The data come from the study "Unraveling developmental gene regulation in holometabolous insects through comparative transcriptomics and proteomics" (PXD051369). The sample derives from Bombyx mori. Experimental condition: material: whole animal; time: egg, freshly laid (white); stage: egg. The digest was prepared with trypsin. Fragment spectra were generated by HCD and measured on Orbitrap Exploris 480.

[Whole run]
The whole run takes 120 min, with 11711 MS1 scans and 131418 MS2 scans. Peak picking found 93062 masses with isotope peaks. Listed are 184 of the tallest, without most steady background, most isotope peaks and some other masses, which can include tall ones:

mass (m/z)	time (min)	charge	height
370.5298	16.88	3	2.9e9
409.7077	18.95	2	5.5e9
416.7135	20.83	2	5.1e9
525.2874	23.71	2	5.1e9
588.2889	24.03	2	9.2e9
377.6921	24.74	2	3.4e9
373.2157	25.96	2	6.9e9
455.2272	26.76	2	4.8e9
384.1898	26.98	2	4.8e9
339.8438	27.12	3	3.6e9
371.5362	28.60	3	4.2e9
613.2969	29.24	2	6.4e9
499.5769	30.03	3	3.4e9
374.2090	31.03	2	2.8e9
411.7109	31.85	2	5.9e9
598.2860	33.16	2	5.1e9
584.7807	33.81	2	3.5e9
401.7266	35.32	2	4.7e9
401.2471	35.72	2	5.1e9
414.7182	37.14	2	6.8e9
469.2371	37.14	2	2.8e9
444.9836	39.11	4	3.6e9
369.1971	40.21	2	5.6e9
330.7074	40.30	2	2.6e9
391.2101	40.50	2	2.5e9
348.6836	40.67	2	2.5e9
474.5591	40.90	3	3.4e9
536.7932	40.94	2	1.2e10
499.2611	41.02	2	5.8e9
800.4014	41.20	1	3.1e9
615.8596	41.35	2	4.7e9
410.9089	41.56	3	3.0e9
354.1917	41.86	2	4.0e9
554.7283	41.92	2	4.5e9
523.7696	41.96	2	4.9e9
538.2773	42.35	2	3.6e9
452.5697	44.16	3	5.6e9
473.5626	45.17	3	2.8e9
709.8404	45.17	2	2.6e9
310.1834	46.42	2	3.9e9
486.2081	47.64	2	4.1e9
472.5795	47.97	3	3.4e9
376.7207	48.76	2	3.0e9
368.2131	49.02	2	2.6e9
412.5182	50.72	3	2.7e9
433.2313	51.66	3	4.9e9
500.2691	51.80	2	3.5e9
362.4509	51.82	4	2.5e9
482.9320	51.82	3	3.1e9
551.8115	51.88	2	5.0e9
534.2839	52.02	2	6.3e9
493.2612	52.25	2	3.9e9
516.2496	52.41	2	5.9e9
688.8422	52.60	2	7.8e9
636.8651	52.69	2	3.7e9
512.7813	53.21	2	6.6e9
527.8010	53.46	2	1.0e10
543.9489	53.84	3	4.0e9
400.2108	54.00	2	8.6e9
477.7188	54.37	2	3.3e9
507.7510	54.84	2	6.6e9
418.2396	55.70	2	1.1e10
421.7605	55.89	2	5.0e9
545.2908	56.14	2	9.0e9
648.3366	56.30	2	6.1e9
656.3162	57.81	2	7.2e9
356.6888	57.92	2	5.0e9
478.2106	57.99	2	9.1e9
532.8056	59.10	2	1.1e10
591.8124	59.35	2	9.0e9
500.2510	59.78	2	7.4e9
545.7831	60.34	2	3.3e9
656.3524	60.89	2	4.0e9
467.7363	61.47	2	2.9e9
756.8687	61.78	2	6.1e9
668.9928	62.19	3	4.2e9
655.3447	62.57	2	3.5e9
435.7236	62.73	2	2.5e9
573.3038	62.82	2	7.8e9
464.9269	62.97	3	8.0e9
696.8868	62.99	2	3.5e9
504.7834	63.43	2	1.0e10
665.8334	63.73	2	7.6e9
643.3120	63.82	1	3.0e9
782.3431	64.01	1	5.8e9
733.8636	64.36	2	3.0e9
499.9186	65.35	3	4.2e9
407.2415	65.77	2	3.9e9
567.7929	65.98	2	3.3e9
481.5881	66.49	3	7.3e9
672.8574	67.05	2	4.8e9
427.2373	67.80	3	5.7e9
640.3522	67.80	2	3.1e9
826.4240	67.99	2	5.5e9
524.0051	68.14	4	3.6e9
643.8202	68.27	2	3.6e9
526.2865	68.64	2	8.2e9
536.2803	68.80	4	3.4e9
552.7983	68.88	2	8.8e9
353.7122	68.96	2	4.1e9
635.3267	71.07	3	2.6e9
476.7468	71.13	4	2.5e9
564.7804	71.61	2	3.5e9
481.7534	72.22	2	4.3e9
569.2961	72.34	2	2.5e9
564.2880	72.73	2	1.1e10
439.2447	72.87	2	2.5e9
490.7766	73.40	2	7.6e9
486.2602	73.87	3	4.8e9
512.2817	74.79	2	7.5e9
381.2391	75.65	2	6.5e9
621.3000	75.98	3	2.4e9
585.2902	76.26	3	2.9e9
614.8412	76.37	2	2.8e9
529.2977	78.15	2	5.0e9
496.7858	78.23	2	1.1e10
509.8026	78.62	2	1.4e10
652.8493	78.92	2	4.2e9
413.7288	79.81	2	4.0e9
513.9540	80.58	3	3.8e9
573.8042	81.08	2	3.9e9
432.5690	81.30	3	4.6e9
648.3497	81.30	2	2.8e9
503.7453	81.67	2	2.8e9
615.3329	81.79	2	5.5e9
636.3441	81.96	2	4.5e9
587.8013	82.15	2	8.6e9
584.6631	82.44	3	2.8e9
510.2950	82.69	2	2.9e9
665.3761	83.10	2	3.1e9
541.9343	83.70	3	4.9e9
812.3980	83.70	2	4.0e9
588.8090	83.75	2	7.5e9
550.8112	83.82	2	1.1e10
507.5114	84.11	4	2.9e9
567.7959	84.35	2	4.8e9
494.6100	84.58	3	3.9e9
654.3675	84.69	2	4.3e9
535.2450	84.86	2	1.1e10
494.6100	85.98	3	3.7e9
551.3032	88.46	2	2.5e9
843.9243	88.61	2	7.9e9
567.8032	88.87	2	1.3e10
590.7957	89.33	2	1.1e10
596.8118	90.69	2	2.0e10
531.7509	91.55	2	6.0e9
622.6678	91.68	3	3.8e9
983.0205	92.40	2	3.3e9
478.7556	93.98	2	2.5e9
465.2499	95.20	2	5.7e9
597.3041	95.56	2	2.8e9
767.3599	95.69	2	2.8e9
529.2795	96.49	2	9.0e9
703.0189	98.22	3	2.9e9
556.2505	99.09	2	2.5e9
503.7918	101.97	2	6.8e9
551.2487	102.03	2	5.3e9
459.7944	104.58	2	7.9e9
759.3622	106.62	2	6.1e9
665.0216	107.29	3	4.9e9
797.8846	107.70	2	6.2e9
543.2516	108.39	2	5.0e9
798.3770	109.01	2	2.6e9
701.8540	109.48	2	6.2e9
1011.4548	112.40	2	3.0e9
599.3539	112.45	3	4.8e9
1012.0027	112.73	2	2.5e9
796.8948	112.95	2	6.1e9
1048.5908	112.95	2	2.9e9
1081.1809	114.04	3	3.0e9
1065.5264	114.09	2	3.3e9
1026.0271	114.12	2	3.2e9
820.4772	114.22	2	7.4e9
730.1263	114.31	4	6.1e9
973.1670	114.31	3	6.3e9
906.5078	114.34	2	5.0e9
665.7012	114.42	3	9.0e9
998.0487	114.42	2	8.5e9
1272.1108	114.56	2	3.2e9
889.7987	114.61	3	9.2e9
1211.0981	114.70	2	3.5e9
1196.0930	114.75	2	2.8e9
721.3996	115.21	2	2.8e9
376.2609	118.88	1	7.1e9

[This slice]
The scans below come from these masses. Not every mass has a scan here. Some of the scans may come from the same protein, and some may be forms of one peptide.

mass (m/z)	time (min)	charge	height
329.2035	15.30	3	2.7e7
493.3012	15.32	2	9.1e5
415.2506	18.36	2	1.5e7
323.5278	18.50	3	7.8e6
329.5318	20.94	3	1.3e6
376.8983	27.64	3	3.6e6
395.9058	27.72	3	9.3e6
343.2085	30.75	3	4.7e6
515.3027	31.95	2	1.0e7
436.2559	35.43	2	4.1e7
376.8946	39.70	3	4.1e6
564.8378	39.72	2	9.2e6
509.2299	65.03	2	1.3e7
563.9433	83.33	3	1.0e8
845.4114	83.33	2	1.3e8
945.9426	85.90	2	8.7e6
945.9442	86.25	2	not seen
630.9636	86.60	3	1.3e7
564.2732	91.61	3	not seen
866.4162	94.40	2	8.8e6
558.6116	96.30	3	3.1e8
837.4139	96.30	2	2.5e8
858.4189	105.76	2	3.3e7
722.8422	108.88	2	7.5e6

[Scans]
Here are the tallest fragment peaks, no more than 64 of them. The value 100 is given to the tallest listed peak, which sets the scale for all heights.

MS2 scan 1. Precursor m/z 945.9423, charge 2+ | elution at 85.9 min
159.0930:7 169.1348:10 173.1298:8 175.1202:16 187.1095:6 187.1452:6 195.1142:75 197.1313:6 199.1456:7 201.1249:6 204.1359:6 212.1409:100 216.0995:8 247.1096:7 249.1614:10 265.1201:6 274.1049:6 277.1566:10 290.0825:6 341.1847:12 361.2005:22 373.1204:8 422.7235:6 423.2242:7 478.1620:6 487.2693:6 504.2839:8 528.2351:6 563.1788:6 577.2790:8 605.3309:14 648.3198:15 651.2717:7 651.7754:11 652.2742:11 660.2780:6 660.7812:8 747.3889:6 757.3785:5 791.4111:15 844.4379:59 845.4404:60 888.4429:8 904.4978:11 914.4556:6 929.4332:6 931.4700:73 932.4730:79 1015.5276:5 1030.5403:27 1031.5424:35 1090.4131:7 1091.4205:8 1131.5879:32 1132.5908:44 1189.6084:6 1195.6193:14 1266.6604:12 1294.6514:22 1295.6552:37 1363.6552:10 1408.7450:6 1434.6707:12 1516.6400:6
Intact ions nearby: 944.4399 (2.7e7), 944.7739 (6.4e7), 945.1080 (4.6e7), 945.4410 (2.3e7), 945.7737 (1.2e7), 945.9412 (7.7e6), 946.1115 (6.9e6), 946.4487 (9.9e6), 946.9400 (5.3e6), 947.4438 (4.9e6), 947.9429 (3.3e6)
Peptide: NTM[+15.9949]DFAYQLWTK[+57.0215]DGK
Confidence: very low
Could also be: NTM[+15.9949]DFAYQLWTKDGK[+57.0215] (very low)
From: Low molecular mass lipoprotein PBMHP-6 (P09334), if the peptide is right
Annotation under the best match: imm. W 159.0930; y2-NH3 187.1095; y2 204.1359; b2 216.0995; b4 478.1620; y4 504.2839; y5 605.3309; y6 791.4111; y7 904.4978; y8-NH3 1015.5276; y9 1195.6193; y10 1266.6604

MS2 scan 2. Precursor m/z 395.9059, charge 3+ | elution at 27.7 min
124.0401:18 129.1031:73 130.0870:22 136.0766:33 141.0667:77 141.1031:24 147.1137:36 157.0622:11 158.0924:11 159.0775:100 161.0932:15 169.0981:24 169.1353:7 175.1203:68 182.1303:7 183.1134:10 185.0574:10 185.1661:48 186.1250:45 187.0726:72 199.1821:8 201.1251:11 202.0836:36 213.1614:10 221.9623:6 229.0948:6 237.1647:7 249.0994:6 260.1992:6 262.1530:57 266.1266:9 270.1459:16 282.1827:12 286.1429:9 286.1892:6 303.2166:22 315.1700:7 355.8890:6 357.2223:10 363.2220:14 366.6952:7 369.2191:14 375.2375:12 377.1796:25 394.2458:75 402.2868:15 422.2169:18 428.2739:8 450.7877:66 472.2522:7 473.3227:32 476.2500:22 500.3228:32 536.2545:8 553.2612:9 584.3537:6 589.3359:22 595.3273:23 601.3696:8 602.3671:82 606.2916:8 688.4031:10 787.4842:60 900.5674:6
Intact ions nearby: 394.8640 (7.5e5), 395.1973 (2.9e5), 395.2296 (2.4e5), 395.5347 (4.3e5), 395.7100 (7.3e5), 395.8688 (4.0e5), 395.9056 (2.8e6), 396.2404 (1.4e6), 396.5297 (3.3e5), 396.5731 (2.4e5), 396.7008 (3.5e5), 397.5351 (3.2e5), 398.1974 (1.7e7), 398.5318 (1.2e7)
Peptide: GEVIK[+57.0215]EAVKR
Confidence: medium
From: Low molecular mass lipoprotein PBMHP-6 (P09334), if the peptide is right
Annotation: y1-NH3 158.0924; a2 159.0775; y1 175.1203; internal-VI-CO 185.1661; b2 187.0726; internal-VI 213.1614; y4++ 237.1647; b3 286.1429; y2-NH3 286.1892; y2 303.2166; internal-K[+57.0215]E 315.1700; y6++ 394.2458; y3 402.2868; y7++ 450.7877; y4 473.3227; y8++ 500.3228; y5-H2O 584.3537; y5 602.3671; y6 787.4842; y7 900.5674

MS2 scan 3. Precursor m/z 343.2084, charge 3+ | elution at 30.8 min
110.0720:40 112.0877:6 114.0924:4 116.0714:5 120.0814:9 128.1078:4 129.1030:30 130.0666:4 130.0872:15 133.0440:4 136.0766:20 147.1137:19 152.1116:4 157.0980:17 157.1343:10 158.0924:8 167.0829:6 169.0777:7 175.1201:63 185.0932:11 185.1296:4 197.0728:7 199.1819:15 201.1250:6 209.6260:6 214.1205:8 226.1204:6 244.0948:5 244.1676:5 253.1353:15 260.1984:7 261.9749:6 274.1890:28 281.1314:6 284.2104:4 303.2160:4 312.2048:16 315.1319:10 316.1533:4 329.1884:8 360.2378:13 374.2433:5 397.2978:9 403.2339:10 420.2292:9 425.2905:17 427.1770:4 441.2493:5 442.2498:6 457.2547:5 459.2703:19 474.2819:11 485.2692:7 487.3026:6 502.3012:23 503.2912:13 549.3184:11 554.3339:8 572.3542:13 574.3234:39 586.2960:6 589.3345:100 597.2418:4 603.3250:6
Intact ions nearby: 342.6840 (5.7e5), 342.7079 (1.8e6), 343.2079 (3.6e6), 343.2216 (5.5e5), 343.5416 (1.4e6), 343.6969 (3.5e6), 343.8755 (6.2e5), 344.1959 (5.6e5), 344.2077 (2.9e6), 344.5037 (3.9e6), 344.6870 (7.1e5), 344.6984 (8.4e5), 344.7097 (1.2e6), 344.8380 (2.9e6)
Peptide: [+42.0106]-RLIENGKR
Confidence: medium
From: Low molecular mass lipoprotein PBMHP-6 (P09334), if the peptide is right
Annotation: imm. R-NH3 112.0877; y2++ 152.1116; y1-NH3 158.0924; y1 175.1201; a2 284.2104; y2 303.2160; b2 312.2048; y3 360.2378; a3 397.2978; b3 425.2905; y4-NH3 457.2547; y4 474.2819; b4 554.3339; y5-NH3 586.2960; y5 603.3250

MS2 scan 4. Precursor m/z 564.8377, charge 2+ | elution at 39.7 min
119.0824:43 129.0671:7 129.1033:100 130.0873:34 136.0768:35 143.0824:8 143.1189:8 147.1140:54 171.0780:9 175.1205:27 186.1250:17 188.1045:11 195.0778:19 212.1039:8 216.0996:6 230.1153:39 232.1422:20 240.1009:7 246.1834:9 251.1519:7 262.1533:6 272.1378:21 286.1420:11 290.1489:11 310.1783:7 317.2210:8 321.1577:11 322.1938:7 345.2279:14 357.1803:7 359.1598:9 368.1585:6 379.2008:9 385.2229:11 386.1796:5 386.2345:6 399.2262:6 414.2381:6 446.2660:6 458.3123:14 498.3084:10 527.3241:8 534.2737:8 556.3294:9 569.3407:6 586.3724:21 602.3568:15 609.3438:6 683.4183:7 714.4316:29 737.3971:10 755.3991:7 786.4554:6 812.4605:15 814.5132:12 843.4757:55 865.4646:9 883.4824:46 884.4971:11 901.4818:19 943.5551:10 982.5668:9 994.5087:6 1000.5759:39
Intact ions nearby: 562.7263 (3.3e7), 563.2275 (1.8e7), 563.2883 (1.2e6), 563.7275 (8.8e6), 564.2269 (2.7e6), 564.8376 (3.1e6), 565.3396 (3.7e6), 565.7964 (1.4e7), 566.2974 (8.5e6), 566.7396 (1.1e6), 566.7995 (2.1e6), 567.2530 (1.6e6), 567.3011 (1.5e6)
Peptide: KGEVIK[+27.9949]EAVK
Confidence: fairly high
From: Low molecular mass lipoprotein PBMHP-6 (P09334)
Annotation: y1-H2O 129.1033; y1-NH3 130.0873; y1 147.1140; b2 186.1250; y2 246.1834; internal-GEV 286.1420; y3 317.2210; internal-K[+27.9949]EA 357.1803; internal-IK[+27.9949]E 399.2262; b4 414.2381; y4 446.2660; b5 527.3241; precursor-NH3++ 556.3294; y5 602.3568; b6 683.4183; b7 812.4605; y7 814.5132; y8 943.5551; b9 982.5668; y9 1000.5759

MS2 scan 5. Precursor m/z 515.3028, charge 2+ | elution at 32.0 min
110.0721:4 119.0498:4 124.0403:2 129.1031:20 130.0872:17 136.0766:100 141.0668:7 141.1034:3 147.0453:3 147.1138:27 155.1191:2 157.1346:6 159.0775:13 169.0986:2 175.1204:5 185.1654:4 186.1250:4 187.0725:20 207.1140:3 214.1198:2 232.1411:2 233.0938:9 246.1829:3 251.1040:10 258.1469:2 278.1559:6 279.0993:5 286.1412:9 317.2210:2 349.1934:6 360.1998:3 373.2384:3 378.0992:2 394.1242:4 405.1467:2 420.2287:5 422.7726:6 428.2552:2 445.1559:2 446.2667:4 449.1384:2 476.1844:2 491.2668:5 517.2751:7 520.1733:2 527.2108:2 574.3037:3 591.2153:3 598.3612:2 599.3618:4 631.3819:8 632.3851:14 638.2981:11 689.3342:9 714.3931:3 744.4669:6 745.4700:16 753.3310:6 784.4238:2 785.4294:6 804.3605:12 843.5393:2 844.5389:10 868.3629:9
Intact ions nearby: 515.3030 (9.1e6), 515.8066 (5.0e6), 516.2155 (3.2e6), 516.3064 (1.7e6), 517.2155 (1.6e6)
Against scan 4, this peptide measures about 99.07 Da lighter. Shared peaks include scan 4's y1, y2, y3 and y4.
Peptide: GEVIK[+57.0215]EAVK
Confidence: medium
From: Low molecular mass lipoprotein PBMHP-6 (P09334), if the peptide is right
Annotation: y1-H2O 129.1031; y1-NH3 130.0872; y1 147.1138; a2 159.0775; b2 187.0725; y2 246.1829; a3 258.1469; b3 286.1412; y3 317.2210; y4-H2O 428.2552; y4 446.2667; y5 631.3819; y6 744.4669; b7 784.4238; y7 843.5393

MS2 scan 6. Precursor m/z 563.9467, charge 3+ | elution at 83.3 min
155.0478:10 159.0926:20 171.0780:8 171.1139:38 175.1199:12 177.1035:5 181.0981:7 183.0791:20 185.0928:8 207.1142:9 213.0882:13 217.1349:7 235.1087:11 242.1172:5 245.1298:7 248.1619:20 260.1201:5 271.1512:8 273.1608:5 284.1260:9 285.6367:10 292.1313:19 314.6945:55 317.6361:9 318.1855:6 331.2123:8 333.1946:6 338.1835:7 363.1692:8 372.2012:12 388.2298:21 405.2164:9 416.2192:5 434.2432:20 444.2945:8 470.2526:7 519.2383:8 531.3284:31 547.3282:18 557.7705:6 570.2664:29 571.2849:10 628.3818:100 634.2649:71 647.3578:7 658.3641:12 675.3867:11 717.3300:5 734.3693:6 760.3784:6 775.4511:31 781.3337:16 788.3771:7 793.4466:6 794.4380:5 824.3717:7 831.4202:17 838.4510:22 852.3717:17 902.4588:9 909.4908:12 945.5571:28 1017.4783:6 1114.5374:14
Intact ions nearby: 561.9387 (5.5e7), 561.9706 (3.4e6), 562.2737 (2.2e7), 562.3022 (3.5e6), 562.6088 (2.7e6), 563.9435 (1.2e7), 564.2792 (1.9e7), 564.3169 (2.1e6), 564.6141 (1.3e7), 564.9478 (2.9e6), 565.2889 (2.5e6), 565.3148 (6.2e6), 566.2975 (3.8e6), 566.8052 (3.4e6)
Peptide: RNTM[+15.9949]DFAYQLWTK
Confidence: fairly high
From: Low molecular mass lipoprotein PBMHP-6 (P09334)
Annotation: imm. W 159.0926; y2 248.1619; b4++ 260.1201; b2 271.1512; b5++ 317.6361; internal-AYQ 363.1692; b3 372.2012; internal-YQL 405.2164; y3 434.2432; b4 519.2383; y4 547.3282; b5-CH4SO 570.2664; b5 634.2649; y5-NH3 658.3641; y5 675.3867; b6 781.3337; b7-CH4SO 788.3771; a7 824.3717; y6 838.4510; b7 852.3717; y7 909.4908

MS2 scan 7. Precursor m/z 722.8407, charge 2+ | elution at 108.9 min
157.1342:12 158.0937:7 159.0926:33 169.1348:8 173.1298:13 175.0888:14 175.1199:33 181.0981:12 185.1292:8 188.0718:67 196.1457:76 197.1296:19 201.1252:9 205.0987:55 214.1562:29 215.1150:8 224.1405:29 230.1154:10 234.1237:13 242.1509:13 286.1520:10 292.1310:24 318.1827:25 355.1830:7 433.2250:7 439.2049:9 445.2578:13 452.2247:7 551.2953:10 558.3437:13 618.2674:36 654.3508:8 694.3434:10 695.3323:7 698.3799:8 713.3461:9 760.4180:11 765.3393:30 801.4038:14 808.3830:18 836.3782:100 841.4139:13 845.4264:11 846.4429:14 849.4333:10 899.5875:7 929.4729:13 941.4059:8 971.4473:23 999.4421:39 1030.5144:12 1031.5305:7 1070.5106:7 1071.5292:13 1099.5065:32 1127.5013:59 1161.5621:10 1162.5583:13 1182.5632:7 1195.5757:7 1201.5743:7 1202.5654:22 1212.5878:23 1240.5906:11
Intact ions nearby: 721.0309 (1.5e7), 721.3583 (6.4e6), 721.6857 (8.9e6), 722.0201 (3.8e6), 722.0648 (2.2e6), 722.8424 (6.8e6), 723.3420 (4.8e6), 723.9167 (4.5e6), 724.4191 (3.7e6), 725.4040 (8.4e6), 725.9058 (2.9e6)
Peptide: RNTMDFAYQLW
Confidence: high
From: Low molecular mass lipoprotein PBMHP-6 (P09334)
Annotation: imm. W 159.0926; y1 205.0987; y2 318.1827; b5 618.2674; b6 765.3393; a7 808.3830; b7 836.3782; a8 971.4473; b8 999.4421; a9 1099.5065; b9 1127.5013; a10 1212.5878; b10 1240.5906

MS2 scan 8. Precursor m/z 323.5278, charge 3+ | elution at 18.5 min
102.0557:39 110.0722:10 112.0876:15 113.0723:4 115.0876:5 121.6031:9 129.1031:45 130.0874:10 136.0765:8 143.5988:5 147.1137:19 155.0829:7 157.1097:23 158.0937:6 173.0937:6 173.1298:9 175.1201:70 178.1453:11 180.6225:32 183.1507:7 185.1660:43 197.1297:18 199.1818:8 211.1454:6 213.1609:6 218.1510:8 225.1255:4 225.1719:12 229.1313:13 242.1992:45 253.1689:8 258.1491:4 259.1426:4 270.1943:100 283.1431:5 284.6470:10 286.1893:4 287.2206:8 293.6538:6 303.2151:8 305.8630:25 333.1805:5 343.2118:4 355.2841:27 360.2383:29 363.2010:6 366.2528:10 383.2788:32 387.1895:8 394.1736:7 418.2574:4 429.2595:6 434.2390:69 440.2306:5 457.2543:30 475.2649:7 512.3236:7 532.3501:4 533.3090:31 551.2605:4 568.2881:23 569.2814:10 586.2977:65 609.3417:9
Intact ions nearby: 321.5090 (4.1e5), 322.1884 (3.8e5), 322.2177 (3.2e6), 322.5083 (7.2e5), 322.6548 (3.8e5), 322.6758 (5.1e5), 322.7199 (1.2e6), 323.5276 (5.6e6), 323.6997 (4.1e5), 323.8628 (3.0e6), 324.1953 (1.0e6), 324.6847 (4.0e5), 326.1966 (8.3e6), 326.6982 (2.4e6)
Peptide: RLIEN[-17.0265]GKR
Confidence: fairly high
From: Low molecular mass lipoprotein PBMHP-6 (P09334)
Annotation: imm. E 102.0557; imm. R-NH3 112.0876; y2-NH3++ 143.5988; y1-H2O 157.1097; y1-NH3 158.0937; y1 175.1201; y3++ 180.6225; y4++ 229.1313; a2 242.1992; b2-NH3 253.1689; b2 270.1943; internal-N[-17.0265]GK 283.1431; y5-H2O++ 284.6470; y2-NH3 286.1893; y5++ 293.6538; y2 303.2151; y3-NH3 343.2118; a3 355.2841; y3 360.2383; b3-NH3 366.2528; b3 383.2788; y4-NH3 440.2306; y4 457.2543; b4 512.3236; y5-H2O 568.2881; y5 586.2977; b5 609.3417

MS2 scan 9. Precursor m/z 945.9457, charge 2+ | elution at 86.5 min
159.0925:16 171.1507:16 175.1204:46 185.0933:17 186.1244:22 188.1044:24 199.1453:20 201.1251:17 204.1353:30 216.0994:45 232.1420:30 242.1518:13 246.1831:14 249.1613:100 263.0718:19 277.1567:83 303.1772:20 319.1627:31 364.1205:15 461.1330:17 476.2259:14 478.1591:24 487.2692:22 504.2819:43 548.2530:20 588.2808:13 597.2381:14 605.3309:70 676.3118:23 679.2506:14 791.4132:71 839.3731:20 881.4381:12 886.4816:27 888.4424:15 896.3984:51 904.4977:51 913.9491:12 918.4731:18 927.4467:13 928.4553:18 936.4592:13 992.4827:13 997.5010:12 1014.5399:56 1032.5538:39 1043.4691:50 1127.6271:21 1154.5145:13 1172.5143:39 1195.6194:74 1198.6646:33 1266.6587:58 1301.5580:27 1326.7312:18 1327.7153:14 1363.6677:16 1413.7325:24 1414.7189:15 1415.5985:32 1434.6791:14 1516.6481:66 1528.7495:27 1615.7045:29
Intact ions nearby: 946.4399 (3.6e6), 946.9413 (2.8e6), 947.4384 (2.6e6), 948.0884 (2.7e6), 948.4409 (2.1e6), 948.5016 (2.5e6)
Peptide: NTM[+15.9949]DFAYQLWTK[+57.0215]DGK
Confidence: medium
From: Low molecular mass lipoprotein PBMHP-6 (P09334), if the peptide is right
Annotation: imm. W 159.0925; y2-H2O 186.1244; a2 188.1044; y2 204.1353; b2 216.0994; y3 319.1627; internal-TM[+15.9949]D 364.1205; b4-NH3 461.1330; b4 478.1591; y4 504.2819; internal-WTK[+57.0215]D 588.2808; y5 605.3309; b6-NH3 679.2506; y6 791.4132; y7-H2O 886.4816; y7 904.4977; precursor-CH4SO++ 913.9491; y8-H2O 1014.5399; y8 1032.5538; y9 1195.6194; y10 1266.6587; y11 1413.7325; y12 1528.7495

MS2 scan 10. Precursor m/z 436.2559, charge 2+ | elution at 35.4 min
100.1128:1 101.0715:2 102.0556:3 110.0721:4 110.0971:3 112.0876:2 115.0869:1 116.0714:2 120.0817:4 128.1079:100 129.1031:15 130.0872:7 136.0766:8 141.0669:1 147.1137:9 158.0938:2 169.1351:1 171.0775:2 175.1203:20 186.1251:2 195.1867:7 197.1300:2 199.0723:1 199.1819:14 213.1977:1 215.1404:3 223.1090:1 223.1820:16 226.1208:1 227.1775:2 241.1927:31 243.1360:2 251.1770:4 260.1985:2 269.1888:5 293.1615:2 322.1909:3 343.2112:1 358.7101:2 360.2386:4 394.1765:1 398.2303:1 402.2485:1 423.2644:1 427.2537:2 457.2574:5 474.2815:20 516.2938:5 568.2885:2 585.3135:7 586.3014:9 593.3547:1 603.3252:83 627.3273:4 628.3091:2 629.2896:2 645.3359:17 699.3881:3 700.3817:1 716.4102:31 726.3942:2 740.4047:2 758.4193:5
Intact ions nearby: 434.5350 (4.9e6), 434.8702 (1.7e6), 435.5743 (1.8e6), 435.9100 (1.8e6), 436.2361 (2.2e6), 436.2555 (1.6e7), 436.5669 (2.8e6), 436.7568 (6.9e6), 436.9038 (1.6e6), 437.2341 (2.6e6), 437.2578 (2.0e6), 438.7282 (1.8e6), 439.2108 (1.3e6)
Peptide: [+42.0106]-LIENGKR
Confidence: fairly high
From: Low molecular mass lipoprotein PBMHP-6 (P09334)
Annotation: imm. E 102.0556; imm. R-NH3 112.0876; a1 128.1079; y1-NH3 158.0938; y1 175.1203; internal-GK 186.1251; internal-IE-CO 215.1404; a2 241.1927; internal-IE 243.1360; b2-H2O 251.1770; b2 269.1888; y5-H2O++ 293.1615; y3-NH3 343.2112; y6++ 358.7101; y3 360.2386; b3 398.2303; precursor-H2O++ 427.2537; y4-NH3 457.2574; y4 474.2815; y5-H2O 585.3135; y5-NH3 586.3014; y5 603.3252; y6-NH3 699.3881; y6 716.4102

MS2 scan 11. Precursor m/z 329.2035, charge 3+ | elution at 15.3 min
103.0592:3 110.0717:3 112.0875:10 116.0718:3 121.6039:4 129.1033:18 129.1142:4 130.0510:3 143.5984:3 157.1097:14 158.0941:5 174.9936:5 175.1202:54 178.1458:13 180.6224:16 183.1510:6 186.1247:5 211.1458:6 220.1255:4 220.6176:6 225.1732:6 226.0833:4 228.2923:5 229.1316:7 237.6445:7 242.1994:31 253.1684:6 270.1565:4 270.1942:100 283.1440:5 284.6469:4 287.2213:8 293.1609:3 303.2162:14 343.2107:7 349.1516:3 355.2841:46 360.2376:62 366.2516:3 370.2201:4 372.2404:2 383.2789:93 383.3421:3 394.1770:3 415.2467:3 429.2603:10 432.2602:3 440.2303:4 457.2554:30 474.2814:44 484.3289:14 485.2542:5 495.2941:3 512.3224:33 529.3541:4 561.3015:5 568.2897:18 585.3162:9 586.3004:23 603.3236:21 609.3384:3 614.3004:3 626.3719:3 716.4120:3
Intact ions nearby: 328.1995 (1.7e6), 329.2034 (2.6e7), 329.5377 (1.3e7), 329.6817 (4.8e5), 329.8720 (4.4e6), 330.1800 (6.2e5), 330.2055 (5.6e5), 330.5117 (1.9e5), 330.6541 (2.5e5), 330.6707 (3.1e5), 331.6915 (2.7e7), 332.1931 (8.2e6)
Relative to scan 8, the neutral mass is about 17.03 Da heavier. Recurring here: that scan's b2, b3, b4, y1, y2, y3 and y3++. Shifted by that mass, divided by the ion's charge: that scan's b5 to 626.3719, y4 to 474.2814, y4++ to 237.6445, y5 to 603.3236.
Peptide: RLIENGKR
Confidence: high
From: Low molecular mass lipoprotein PBMHP-6 (P09334)
Annotation: imm. R-NH3 112.0875; a1 129.1142; y2-NH3++ 143.5984; y1-H2O 157.1097; y1-NH3 158.0941; y1 175.1202; y3++ 180.6224; internal-GK 186.1247; y4-NH3++ 229.1316; y4++ 237.6445; a2 242.1994; b2-NH3 253.1684; b2 270.1942; y5-H2O++ 293.1609; y2 303.2162; y3-NH3 343.2107; a3 355.2841; y3 360.2376; b3-NH3 366.2516; b3 383.2789; y7++ 415.2467; y4-NH3 457.2554; y4 474.2814; a4 484.3289; b4-NH3 495.2941; b4 512.3224; y5-H2O 585.3162; y5-NH3 586.3004; y5 603.3236; b5-NH3 609.3384; b5 626.3719; y6 716.4120

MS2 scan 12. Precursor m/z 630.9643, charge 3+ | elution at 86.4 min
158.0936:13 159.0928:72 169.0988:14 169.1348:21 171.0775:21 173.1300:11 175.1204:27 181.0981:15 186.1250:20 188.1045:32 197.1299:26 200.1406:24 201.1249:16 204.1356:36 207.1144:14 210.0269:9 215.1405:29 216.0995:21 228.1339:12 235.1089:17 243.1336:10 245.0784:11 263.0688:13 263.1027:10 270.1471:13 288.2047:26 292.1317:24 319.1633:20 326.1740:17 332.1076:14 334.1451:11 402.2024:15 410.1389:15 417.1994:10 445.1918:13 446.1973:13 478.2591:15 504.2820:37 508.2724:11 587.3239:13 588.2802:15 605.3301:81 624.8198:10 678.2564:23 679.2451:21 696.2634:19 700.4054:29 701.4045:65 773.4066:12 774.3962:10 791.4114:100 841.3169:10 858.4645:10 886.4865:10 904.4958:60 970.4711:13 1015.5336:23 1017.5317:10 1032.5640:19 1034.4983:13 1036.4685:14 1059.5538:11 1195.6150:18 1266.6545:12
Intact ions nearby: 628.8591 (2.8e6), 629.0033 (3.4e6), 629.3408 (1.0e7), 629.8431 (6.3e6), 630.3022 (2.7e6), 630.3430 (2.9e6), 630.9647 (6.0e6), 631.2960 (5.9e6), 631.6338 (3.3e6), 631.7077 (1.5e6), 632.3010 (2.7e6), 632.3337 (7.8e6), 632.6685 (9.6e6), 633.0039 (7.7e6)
Peptide: NTM[+15.9949]DFAYQLWTK[+57.0215]DGK
Confidence: medium
From: Low molecular mass lipoprotein PBMHP-6 (P09334), if the peptide is right
Annotation: imm. W 159.0928; y2-H2O 186.1250; a2 188.1045; y2 204.1356; internal-AY-CO 207.1144; b2 216.0995; internal-AY 235.1089; internal-DF 263.1027; internal-YQ 292.1317; y3 319.1633; internal-DFA 334.1451; internal-TK[+57.0215]D 402.2024; internal-M[+15.9949]DF 410.1389; y4 504.2820; y8-NH3++ 508.2724; y5-H2O 587.3239; internal-WTK[+57.0215]D 588.2802; y5 605.3301; b6-H2O 678.2564; b6-NH3 679.2451; y6-H2O 773.4066; y6 791.4114; b7-H2O 841.3169; y7-H2O 886.4865; y7 904.4958; y8-NH3 1015.5336; y8 1032.5640; y9 1195.6150; y10 1266.6545

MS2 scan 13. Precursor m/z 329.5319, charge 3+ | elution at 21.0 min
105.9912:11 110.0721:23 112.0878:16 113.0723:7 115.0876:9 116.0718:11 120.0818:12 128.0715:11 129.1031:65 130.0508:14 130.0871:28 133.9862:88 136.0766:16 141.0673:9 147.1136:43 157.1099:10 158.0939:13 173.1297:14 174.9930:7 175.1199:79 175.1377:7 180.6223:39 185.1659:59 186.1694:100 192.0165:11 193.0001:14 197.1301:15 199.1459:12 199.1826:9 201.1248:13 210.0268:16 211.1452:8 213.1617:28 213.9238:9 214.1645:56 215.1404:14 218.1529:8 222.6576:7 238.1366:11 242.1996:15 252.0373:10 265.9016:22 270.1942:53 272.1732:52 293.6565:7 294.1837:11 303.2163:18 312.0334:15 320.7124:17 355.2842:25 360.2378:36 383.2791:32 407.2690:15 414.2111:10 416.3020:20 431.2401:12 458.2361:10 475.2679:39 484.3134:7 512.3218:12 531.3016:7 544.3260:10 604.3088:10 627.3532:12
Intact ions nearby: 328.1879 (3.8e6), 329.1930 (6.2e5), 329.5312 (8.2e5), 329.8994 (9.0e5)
Against scan 11, the neutral mass is about 0.99 Da heavier. Recurring here: scan 11's b2, b3, b4, y1, y2, y3 and y3++. Shifted by that mass, divided by the ion's charge: that scan's b5 to 627.3532, y4 to 475.2679, y4++ to 238.1366, y5 to 604.3088.
Peptide: RLIEN[+0.9840]GKR
Confidence: high
From: Low molecular mass lipoprotein PBMHP-6 (P09334)
Annotation: imm. R-NH3 112.0878; y1-H2O 157.1099; y1-NH3 158.0939; y1 175.1199; y3++ 180.6223; y4++ 238.1366; a2 242.1996; b2 270.1942; y5-H2O++ 293.6565; y2 303.2163; a3 355.2842; y3 360.2378; b3 383.2791; y4-NH3 458.2361; y4 475.2679; b4 512.3218; y5 604.3088; b5 627.3532

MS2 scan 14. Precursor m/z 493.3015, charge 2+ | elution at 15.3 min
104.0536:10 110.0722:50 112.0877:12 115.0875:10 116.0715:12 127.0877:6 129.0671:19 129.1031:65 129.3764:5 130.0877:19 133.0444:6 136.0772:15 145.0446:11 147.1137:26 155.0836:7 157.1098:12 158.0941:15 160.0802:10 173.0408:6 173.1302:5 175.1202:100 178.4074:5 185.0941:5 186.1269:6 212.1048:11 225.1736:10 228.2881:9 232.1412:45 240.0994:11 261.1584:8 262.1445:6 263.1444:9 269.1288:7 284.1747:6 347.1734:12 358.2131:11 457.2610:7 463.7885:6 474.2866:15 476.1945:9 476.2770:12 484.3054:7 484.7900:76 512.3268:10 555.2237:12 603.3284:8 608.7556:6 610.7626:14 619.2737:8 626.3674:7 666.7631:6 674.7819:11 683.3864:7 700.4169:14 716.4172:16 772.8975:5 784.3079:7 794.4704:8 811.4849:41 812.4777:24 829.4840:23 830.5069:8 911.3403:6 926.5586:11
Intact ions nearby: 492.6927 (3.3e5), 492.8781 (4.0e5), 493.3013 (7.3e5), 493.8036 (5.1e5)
The same neutral mass as scan 11, in a different charge state and at about the same time. Recurring here: that scan's b4, b5, y1, y4, y5 and y6.
Peptide: RLIENGKR
Confidence: high
From: Low molecular mass lipoprotein PBMHP-6 (P09334)
Annotation: imm. R-NH3 112.0877; y1-H2O 157.1098; y1-NH3 158.0941; y1 175.1202; y4-NH3 457.2610; y4 474.2866; precursor-H2O++ 484.3054; precursor-NH3++ 484.7900; b4 512.3268; y5 603.3284; b5 626.3674; b6 683.3864; y6 716.4172; b7-NH3 794.4704; b7 811.4849; y7-NH3 812.4777; y7 829.4840

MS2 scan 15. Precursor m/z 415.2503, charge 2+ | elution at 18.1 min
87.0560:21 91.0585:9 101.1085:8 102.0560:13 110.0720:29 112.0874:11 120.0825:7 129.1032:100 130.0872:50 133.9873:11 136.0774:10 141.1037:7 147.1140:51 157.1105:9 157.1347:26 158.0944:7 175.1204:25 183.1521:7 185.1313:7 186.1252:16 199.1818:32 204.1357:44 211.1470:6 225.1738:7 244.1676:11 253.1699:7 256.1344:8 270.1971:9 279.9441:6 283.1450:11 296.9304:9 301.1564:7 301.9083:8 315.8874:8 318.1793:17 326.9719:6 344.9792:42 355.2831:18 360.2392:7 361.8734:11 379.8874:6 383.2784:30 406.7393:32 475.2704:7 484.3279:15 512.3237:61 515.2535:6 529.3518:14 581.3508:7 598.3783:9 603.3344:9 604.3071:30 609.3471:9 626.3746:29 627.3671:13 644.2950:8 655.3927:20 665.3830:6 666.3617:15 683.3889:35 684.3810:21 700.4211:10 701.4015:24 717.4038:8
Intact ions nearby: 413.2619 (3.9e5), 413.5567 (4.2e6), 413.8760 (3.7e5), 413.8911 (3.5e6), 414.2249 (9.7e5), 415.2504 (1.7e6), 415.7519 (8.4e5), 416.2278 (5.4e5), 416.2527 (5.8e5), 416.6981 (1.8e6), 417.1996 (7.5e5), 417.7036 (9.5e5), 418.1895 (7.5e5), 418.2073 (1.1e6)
Relative to scan 14, the neutral mass is about 156.10 Da lighter. Recurring here: that scan's b4 and b6. Shifted by that mass: that scan's y4 to 318.1793 (y3 here).
Peptide: RLIENGK
Confidence: fairly high
From: Low molecular mass lipoprotein PBMHP-6 (P09334)
Annotation: imm. N 87.0560; imm. K 101.1085; imm. E 102.0560; imm. R-NH3 112.0874; y1-H2O 129.1032; y1-NH3 130.0872; y1 147.1140; y2-H2O 186.1252; y2 204.1357; b2-NH3 253.1699; b2 270.1971; y3-NH3 301.1564; y3 318.1793; a3 355.2831; b3 383.2784; precursor-NH3++ 406.7393; a4 484.3279; b4 512.3237; a6 655.3927; b6-H2O 665.3830; b6-NH3 666.3617; b6 683.3889

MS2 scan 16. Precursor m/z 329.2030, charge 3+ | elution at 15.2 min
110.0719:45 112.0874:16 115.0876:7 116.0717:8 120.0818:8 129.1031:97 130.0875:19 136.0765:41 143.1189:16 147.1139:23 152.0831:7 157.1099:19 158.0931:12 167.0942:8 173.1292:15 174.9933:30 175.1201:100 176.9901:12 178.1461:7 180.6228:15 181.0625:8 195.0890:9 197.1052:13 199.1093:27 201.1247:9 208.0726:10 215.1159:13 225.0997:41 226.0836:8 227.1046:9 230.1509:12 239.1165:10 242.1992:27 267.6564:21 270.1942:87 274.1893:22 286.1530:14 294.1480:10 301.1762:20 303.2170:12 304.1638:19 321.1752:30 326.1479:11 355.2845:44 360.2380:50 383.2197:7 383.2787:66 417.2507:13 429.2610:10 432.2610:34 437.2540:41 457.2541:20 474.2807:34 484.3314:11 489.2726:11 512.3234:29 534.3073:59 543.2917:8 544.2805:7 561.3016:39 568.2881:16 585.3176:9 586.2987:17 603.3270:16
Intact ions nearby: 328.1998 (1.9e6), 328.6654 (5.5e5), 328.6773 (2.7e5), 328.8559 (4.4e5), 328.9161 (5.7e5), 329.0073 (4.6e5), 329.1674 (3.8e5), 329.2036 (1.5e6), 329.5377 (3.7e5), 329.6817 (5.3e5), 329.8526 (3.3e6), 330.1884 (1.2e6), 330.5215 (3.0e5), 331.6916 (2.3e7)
Same neutral mass as scan 14, in a different charge state and at about the same time. The peaks in common include that scan's b4, y1, y4 and y5.
Peptide: RLIENGKR
Confidence: high
From: Low molecular mass lipoprotein PBMHP-6 (P09334)
Annotation: imm. R-NH3 112.0874; y1-H2O 157.1099; y1-NH3 158.0931; y1 175.1201; y3++ 180.6228; a2 242.1992; b2 270.1942; y2 303.2170; a3 355.2845; y3 360.2380; b3 383.2787; y4-NH3 457.2541; y4 474.2807; a4 484.3314; b4 512.3234; y5-H2O 585.3176; y5-NH3 586.2987; y5 603.3270

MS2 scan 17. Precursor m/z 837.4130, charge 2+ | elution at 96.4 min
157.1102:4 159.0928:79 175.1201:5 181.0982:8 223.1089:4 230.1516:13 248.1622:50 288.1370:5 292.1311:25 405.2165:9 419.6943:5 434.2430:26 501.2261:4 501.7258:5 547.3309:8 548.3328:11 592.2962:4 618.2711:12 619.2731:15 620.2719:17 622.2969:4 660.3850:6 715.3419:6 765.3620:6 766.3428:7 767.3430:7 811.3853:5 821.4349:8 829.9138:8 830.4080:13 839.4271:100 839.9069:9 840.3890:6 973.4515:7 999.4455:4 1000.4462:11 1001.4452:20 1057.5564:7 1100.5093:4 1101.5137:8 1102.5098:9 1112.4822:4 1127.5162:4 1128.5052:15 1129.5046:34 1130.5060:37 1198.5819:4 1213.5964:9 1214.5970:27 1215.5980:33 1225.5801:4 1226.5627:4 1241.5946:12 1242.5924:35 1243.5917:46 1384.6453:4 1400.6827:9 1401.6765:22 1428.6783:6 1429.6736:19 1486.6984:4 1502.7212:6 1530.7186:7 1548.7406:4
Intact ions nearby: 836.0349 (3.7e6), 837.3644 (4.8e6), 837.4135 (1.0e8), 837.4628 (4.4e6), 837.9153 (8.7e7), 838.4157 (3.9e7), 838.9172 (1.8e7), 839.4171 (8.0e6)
Relative to scan 6, the neutral mass is about 16.01 Da lighter. The peaks in common include that scan's y2, y3 and y4. Shifted by that mass: that scan's b5 to 618.2711.
Peptide: RNTMDFAYQLWTK
Confidence: fairly high
From: Low molecular mass lipoprotein PBMHP-6 (P09334)
Annotation: imm. W 159.0928; y2-H2O 230.1516; y2 248.1622; internal-YQL 405.2165; y3 434.2430; y4 547.3309; b5 618.2711; y6-NH3 821.4349; b8 999.4455; b9 1127.5162

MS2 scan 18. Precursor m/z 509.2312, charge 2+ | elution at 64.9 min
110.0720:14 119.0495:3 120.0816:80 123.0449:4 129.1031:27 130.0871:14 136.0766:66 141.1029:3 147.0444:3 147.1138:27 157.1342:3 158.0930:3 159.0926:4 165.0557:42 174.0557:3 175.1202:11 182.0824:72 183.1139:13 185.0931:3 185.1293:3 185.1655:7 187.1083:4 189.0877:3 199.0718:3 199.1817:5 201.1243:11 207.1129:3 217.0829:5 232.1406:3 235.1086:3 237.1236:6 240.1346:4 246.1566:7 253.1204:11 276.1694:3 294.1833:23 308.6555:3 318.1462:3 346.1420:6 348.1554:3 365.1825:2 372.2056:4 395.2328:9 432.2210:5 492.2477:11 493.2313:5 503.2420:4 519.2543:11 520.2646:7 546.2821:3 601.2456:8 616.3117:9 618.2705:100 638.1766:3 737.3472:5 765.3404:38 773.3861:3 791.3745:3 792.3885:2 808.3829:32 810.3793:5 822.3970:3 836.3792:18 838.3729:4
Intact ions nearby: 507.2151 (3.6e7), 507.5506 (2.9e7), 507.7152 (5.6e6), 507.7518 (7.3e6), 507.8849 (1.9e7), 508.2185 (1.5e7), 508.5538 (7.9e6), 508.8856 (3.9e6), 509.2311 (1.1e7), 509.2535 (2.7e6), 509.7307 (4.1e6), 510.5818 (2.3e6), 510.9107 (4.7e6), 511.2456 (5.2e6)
Compared with scan 7, this peptide measures about 427.22 Da lighter. Recurring here: that scan's b5, b6 and b7.
Peptide: RNTMDFAY
Confidence: high
From: Low molecular mass lipoprotein PBMHP-6 (P09334)
Annotation: imm. F 120.0816; imm. Y 136.0766; y1 182.0824; y2-H2O 235.1086; y2 253.1204; b3 372.2056; b4 503.2420; b5-NH3 601.2456; b5 618.2705; a6 737.3472; b6 765.3404; a7 808.3829; b7 836.3792

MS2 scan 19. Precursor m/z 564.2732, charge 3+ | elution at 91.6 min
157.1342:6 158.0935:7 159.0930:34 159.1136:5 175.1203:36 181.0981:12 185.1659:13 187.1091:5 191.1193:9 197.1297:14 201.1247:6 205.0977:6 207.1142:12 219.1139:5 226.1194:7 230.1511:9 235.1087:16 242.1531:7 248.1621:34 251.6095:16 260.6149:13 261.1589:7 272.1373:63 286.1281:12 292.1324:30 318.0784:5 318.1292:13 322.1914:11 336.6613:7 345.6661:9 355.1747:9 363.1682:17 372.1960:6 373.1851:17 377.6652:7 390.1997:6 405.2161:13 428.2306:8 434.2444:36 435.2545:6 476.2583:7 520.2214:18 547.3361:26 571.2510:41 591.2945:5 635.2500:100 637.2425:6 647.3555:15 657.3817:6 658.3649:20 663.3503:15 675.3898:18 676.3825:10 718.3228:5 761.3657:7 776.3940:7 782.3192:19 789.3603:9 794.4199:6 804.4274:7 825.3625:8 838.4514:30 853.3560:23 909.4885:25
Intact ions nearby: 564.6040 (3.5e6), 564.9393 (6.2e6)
Compared with scan 6, the neutral mass is about 0.98 Da heavier. Recurring here: scan 6's y2, y3, y5, y6 and y7. Moved by the same mass, divided by the ion's charge: that scan's b2 to 272.1373, b3 to 373.1851, b4 to 520.2214, b4++ to 260.6149, b5 to 635.2500.
Peptide: RN[+0.9840]TM[+15.9949]DFAYQLWTK
Confidence: fairly high
From: Low molecular mass lipoprotein PBMHP-6 (P09334)
Annotation: imm. W 159.0930; internal-FA-CO 191.1193; internal-AY-CO 207.1142; internal-FA 219.1139; y2-H2O 230.1511; internal-AY 235.1087; internal-QL 242.1531; y2 248.1621; b4-H2O++ 251.6095; b4++ 260.6149; b2 272.1373; internal-YQ 292.1324; b5++ 318.1292; b3-H2O 355.1747; internal-AYQ 363.1682; b3 373.1851; internal-YQL 405.2161; internal-QLW 428.2306; y3 434.2444; b4 520.2214; b5-CH4SO 571.2510; internal-YQLW 591.2945; b5 635.2500; y5-H2O 657.3817; y5-NH3 658.3649; y5 675.3898; b6-CH4SO 718.3228; b6 782.3192; b7-CH4SO 789.3603; a7 825.3625; y6 838.4514; b7 853.3560; y7 909.4885

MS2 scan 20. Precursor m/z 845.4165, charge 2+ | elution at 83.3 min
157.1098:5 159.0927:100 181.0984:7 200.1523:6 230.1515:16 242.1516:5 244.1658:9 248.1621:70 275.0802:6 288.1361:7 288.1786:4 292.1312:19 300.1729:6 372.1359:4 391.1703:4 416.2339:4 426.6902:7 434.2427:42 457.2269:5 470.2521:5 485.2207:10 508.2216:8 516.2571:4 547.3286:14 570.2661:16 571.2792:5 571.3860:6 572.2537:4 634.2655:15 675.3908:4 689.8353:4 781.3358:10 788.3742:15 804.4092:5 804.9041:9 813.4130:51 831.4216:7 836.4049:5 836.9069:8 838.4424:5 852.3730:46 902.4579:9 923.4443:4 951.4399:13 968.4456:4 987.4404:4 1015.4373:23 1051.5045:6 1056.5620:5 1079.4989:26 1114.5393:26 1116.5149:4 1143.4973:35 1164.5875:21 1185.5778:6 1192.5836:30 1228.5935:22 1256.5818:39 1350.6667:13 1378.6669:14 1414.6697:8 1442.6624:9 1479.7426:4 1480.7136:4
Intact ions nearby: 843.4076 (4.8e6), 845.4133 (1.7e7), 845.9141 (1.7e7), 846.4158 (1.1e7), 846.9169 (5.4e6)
The same neutral mass as scan 6, in a different charge state and at about the same time. Recurring here: scan 6's b5, b6, b7, y2, y3, y4 and y5.
Peptide: RNTM[+15.9949]DFAYQLWTK
Confidence: fairly high
From: Low molecular mass lipoprotein PBMHP-6 (P09334)
Annotation: imm. W 159.0927; y2-H2O 230.1515; internal-QL 242.1516; y2 248.1621; internal-WT 288.1361; internal-YQ 292.1312; internal-LW 300.1729; b6++ 391.1703; y3-H2O 416.2339; b7++ 426.6902; y3 434.2427; b8++ 508.2216; y4 547.3286; b5-CH4SO 570.2661; b9++ 572.2537; b5 634.2655; y5 675.3908; b6 781.3358; b7-CH4SO 788.3742; precursor-CH4SO++ 813.4130; precursor-H2O++ 836.4049; precursor-NH3++ 836.9069; b7 852.3730; b8-CH4SO 951.4399; a8 987.4404; b8 1015.4373; y8 1056.5620; b9-CH4SO 1079.4989; b9 1143.4973; b10-CH4SO 1192.5836; a10 1228.5935; b10 1256.5818; b11-CH4SO 1378.6669; a11 1414.6697; b11 1442.6624

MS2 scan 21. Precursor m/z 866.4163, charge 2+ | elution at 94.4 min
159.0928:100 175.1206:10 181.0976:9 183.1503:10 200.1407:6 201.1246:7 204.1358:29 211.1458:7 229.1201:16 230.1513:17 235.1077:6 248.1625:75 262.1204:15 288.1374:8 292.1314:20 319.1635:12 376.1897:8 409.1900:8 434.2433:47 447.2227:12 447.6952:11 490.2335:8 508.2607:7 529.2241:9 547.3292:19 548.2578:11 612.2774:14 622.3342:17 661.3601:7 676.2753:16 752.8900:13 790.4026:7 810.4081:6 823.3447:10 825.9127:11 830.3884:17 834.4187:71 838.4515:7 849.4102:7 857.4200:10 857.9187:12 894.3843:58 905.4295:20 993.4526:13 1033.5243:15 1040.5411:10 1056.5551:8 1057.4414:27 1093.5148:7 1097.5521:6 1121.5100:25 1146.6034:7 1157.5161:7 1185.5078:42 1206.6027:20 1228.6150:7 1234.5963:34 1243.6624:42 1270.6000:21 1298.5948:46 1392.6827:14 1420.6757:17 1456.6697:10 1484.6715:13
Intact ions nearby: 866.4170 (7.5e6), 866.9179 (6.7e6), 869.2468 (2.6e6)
Relative to scan 20, the neutral mass is about 42.00 Da heavier. Recurring here: scan 20's y2, y3, y4 and y8. Shifted by that mass, divided by the ion's charge: scan 20's b5 to 676.2753, b6 to 823.3447, b7 to 894.3843, b7++ to 447.6952, b8 to 1057.4414.
Peptide: [+42.0106]-RNTM[+15.9949]DFAYQLWTK
Confidence: medium
From: Low molecular mass lipoprotein PBMHP-6 (P09334), if the peptide is right
Annotation: imm. W 159.0928; y2-H2O 230.1513; internal-AY 235.1077; y2 248.1625; internal-WT 288.1374; internal-YQ 292.1314; y3 434.2433; b7++ 447.6952; b8++ 529.2241; y4 547.3292; b5-CH4SO 612.2774; b5 676.2753; b6 823.3447; b7-CH4SO 830.3884; precursor-CH4SO++ 834.4187; y6 838.4515; precursor-H2O++ 857.4200; precursor-H2O++ 13C 857.9187; b7 894.3843; b8-CH4SO 993.4526; y8 1056.5551; b8 1057.4414; b9-CH4SO 1121.5100; a9 1157.5161; b9 1185.5078; b10-CH4SO 1234.5963; a10 1270.6000; b10 1298.5948; b11-CH4SO 1420.6757; a11 1456.6697; b11 1484.6715

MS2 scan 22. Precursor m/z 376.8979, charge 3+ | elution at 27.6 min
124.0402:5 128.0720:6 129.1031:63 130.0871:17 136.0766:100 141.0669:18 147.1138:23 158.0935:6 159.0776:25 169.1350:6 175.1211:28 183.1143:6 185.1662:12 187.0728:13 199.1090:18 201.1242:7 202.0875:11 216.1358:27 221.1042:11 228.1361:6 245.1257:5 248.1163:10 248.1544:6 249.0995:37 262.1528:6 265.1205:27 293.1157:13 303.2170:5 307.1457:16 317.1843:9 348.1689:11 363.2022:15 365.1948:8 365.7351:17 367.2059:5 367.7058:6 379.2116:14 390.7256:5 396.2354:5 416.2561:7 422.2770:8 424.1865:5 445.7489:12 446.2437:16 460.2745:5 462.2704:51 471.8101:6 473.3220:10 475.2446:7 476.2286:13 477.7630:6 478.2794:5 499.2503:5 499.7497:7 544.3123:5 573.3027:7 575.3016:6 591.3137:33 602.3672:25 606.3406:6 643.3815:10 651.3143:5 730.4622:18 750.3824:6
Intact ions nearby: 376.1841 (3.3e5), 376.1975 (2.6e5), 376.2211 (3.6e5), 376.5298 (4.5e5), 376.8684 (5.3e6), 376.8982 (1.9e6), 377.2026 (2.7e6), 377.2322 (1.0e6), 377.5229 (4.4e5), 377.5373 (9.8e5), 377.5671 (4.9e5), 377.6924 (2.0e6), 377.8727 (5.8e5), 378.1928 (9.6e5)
Peptide: GEVIKEAVKR
Confidence: high
From: Low molecular mass lipoprotein PBMHP-6 (P09334)
Annotation: y1-NH3 158.0935; a2 159.0776; y1 175.1211; b2 187.0728; y2 303.2170; y6++ 365.7351; y7++ 422.2770; y8++ 471.8101; y4 473.3220; y5 602.3672; y6 730.4622

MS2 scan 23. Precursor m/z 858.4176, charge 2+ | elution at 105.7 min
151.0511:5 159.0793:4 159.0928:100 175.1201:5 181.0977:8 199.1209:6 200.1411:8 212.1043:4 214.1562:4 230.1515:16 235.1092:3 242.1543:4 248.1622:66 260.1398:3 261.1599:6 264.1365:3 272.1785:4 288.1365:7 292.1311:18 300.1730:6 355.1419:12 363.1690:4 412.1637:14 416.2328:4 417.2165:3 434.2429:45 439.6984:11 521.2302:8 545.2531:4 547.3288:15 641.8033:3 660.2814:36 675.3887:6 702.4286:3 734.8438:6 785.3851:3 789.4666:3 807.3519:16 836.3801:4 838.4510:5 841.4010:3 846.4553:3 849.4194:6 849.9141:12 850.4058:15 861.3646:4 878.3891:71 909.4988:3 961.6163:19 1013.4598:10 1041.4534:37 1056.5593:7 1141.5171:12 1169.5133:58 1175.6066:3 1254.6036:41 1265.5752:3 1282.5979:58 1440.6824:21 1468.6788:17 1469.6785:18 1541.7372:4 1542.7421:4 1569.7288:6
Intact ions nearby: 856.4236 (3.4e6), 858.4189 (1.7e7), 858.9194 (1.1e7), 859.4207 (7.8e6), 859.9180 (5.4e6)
Peptide: [+42.0106]-RNTMDFAYQLWTK
Confidence: low
From: Low molecular mass lipoprotein PBMHP-6 (P09334), if the peptide is right
Annotation: imm. W 159.0928; b1 199.1209; y2-H2O 230.1515; internal-AY 235.1092; y2 248.1622; internal-WT-CO 260.1398; internal-YQ-CO 264.1365; internal-LW-CO 272.1785; internal-WT 288.1365; internal-YQ 292.1311; internal-LW 300.1730; internal-AYQ 363.1690; y3-H2O 416.2328; y3-NH3 417.2165; y3 434.2429; b7++ 439.6984; b8++ 521.2302; b4 545.2531; y4 547.3288; b10++ 641.8033; b5 660.2814; y5 675.3887; b11++ 734.8438; b6 807.3519; y6 838.4510; precursor-H2O++ 849.4194; precursor-NH3++ 849.9141; b7-NH3 861.3646; b7 878.3891; a8 1013.4598; b8 1041.4534; y8 1056.5593; a9 1141.5171; b9 1169.5133; a10 1254.6036; b10-NH3 1265.5752; b10 1282.5979; a11 1440.6824; b11 1468.6788; b11 13C 1469.6785; a12 1541.7372; a12 13C 1542.7421; b12 1569.7288

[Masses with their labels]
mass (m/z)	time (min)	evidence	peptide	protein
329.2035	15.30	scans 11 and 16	RLIENGKR	Low molecular mass lipoprotein PBMHP-6 (P09334)
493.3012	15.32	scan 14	RLIENGKR	Low molecular mass lipoprotein PBMHP-6 (P09334)
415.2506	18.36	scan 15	RLIENGK	Low molecular mass lipoprotein PBMHP-6 (P09334)
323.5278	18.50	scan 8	RLIEN[-17.0265]GKR	Low molecular mass lipoprotein PBMHP-6 (P09334)
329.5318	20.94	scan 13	RLIEN[+0.9840]GKR	Low molecular mass lipoprotein PBMHP-6 (P09334)
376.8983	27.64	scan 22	GEVIKEAVKR	Low molecular mass lipoprotein PBMHP-6 (P09334)
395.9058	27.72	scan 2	GEVIK[+57.0215]EAVKR (uncertain)	Low molecular mass lipoprotein PBMHP-6 (P09334), if the peptide is right
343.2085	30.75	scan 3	[+42.0106]-RLIENGKR (uncertain)	Low molecular mass lipoprotein PBMHP-6 (P09334), if the peptide is right
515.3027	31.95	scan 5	GEVIK[+57.0215]EAVK (uncertain)	Low molecular mass lipoprotein PBMHP-6 (P09334), if the peptide is right
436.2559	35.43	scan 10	[+42.0106]-LIENGKR	Low molecular mass lipoprotein PBMHP-6 (P09334)
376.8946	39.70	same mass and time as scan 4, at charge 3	KGEVIK[+27.9949]EAVK	Low molecular mass lipoprotein PBMHP-6 (P09334)
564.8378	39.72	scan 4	KGEVIK[+27.9949]EAVK	Low molecular mass lipoprotein PBMHP-6 (P09334)
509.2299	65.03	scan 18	RNTMDFAY	Low molecular mass lipoprotein PBMHP-6 (P09334)
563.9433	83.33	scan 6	RNTM[+15.9949]DFAYQLWTK	Low molecular mass lipoprotein PBMHP-6 (P09334)
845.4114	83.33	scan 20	RNTM[+15.9949]DFAYQLWTK	Low molecular mass lipoprotein PBMHP-6 (P09334)
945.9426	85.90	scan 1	NTM[+15.9949]DFAYQLWTK[+57.0215]DGK (only a guess)	Low molecular mass lipoprotein PBMHP-6 (P09334), if the peptide is right
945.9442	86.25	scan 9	NTM[+15.9949]DFAYQLWTK[+57.0215]DGK (uncertain)	Low molecular mass lipoprotein PBMHP-6 (P09334), if the peptide is right
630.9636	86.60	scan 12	NTM[+15.9949]DFAYQLWTK[+57.0215]DGK (uncertain)	Low molecular mass lipoprotein PBMHP-6 (P09334), if the peptide is right
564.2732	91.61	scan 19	RN[+0.9840]TM[+15.9949]DFAYQLWTK	Low molecular mass lipoprotein PBMHP-6 (P09334)
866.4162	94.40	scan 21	[+42.0106]-RNTM[+15.9949]DFAYQLWTK (uncertain)	Low molecular mass lipoprotein PBMHP-6 (P09334), if the peptide is right
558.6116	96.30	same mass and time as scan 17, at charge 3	RNTMDFAYQLWTK	Low molecular mass lipoprotein PBMHP-6 (P09334)
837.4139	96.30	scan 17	RNTMDFAYQLWTK	Low molecular mass lipoprotein PBMHP-6 (P09334)
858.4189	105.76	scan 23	[+42.0106]-RNTMDFAYQLWTK (only a guess)	Low molecular mass lipoprotein PBMHP-6 (P09334), if the peptide is right
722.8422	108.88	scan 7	RNTMDFAYQLW	Low molecular mass lipoprotein PBMHP-6 (P09334)

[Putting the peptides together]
- Scans 4, 6, 7, 8, 10, 11, 13, 14, 15, 16, 17, 18, 19, 20 and 22: 8 peptides of Low molecular mass lipoprotein PBMHP-6 (P09334). These scans cover residues 57-86 of its 256 residues. Scans 1, 2, 3, 5, 9, 12, 21 and 23 may belong here too.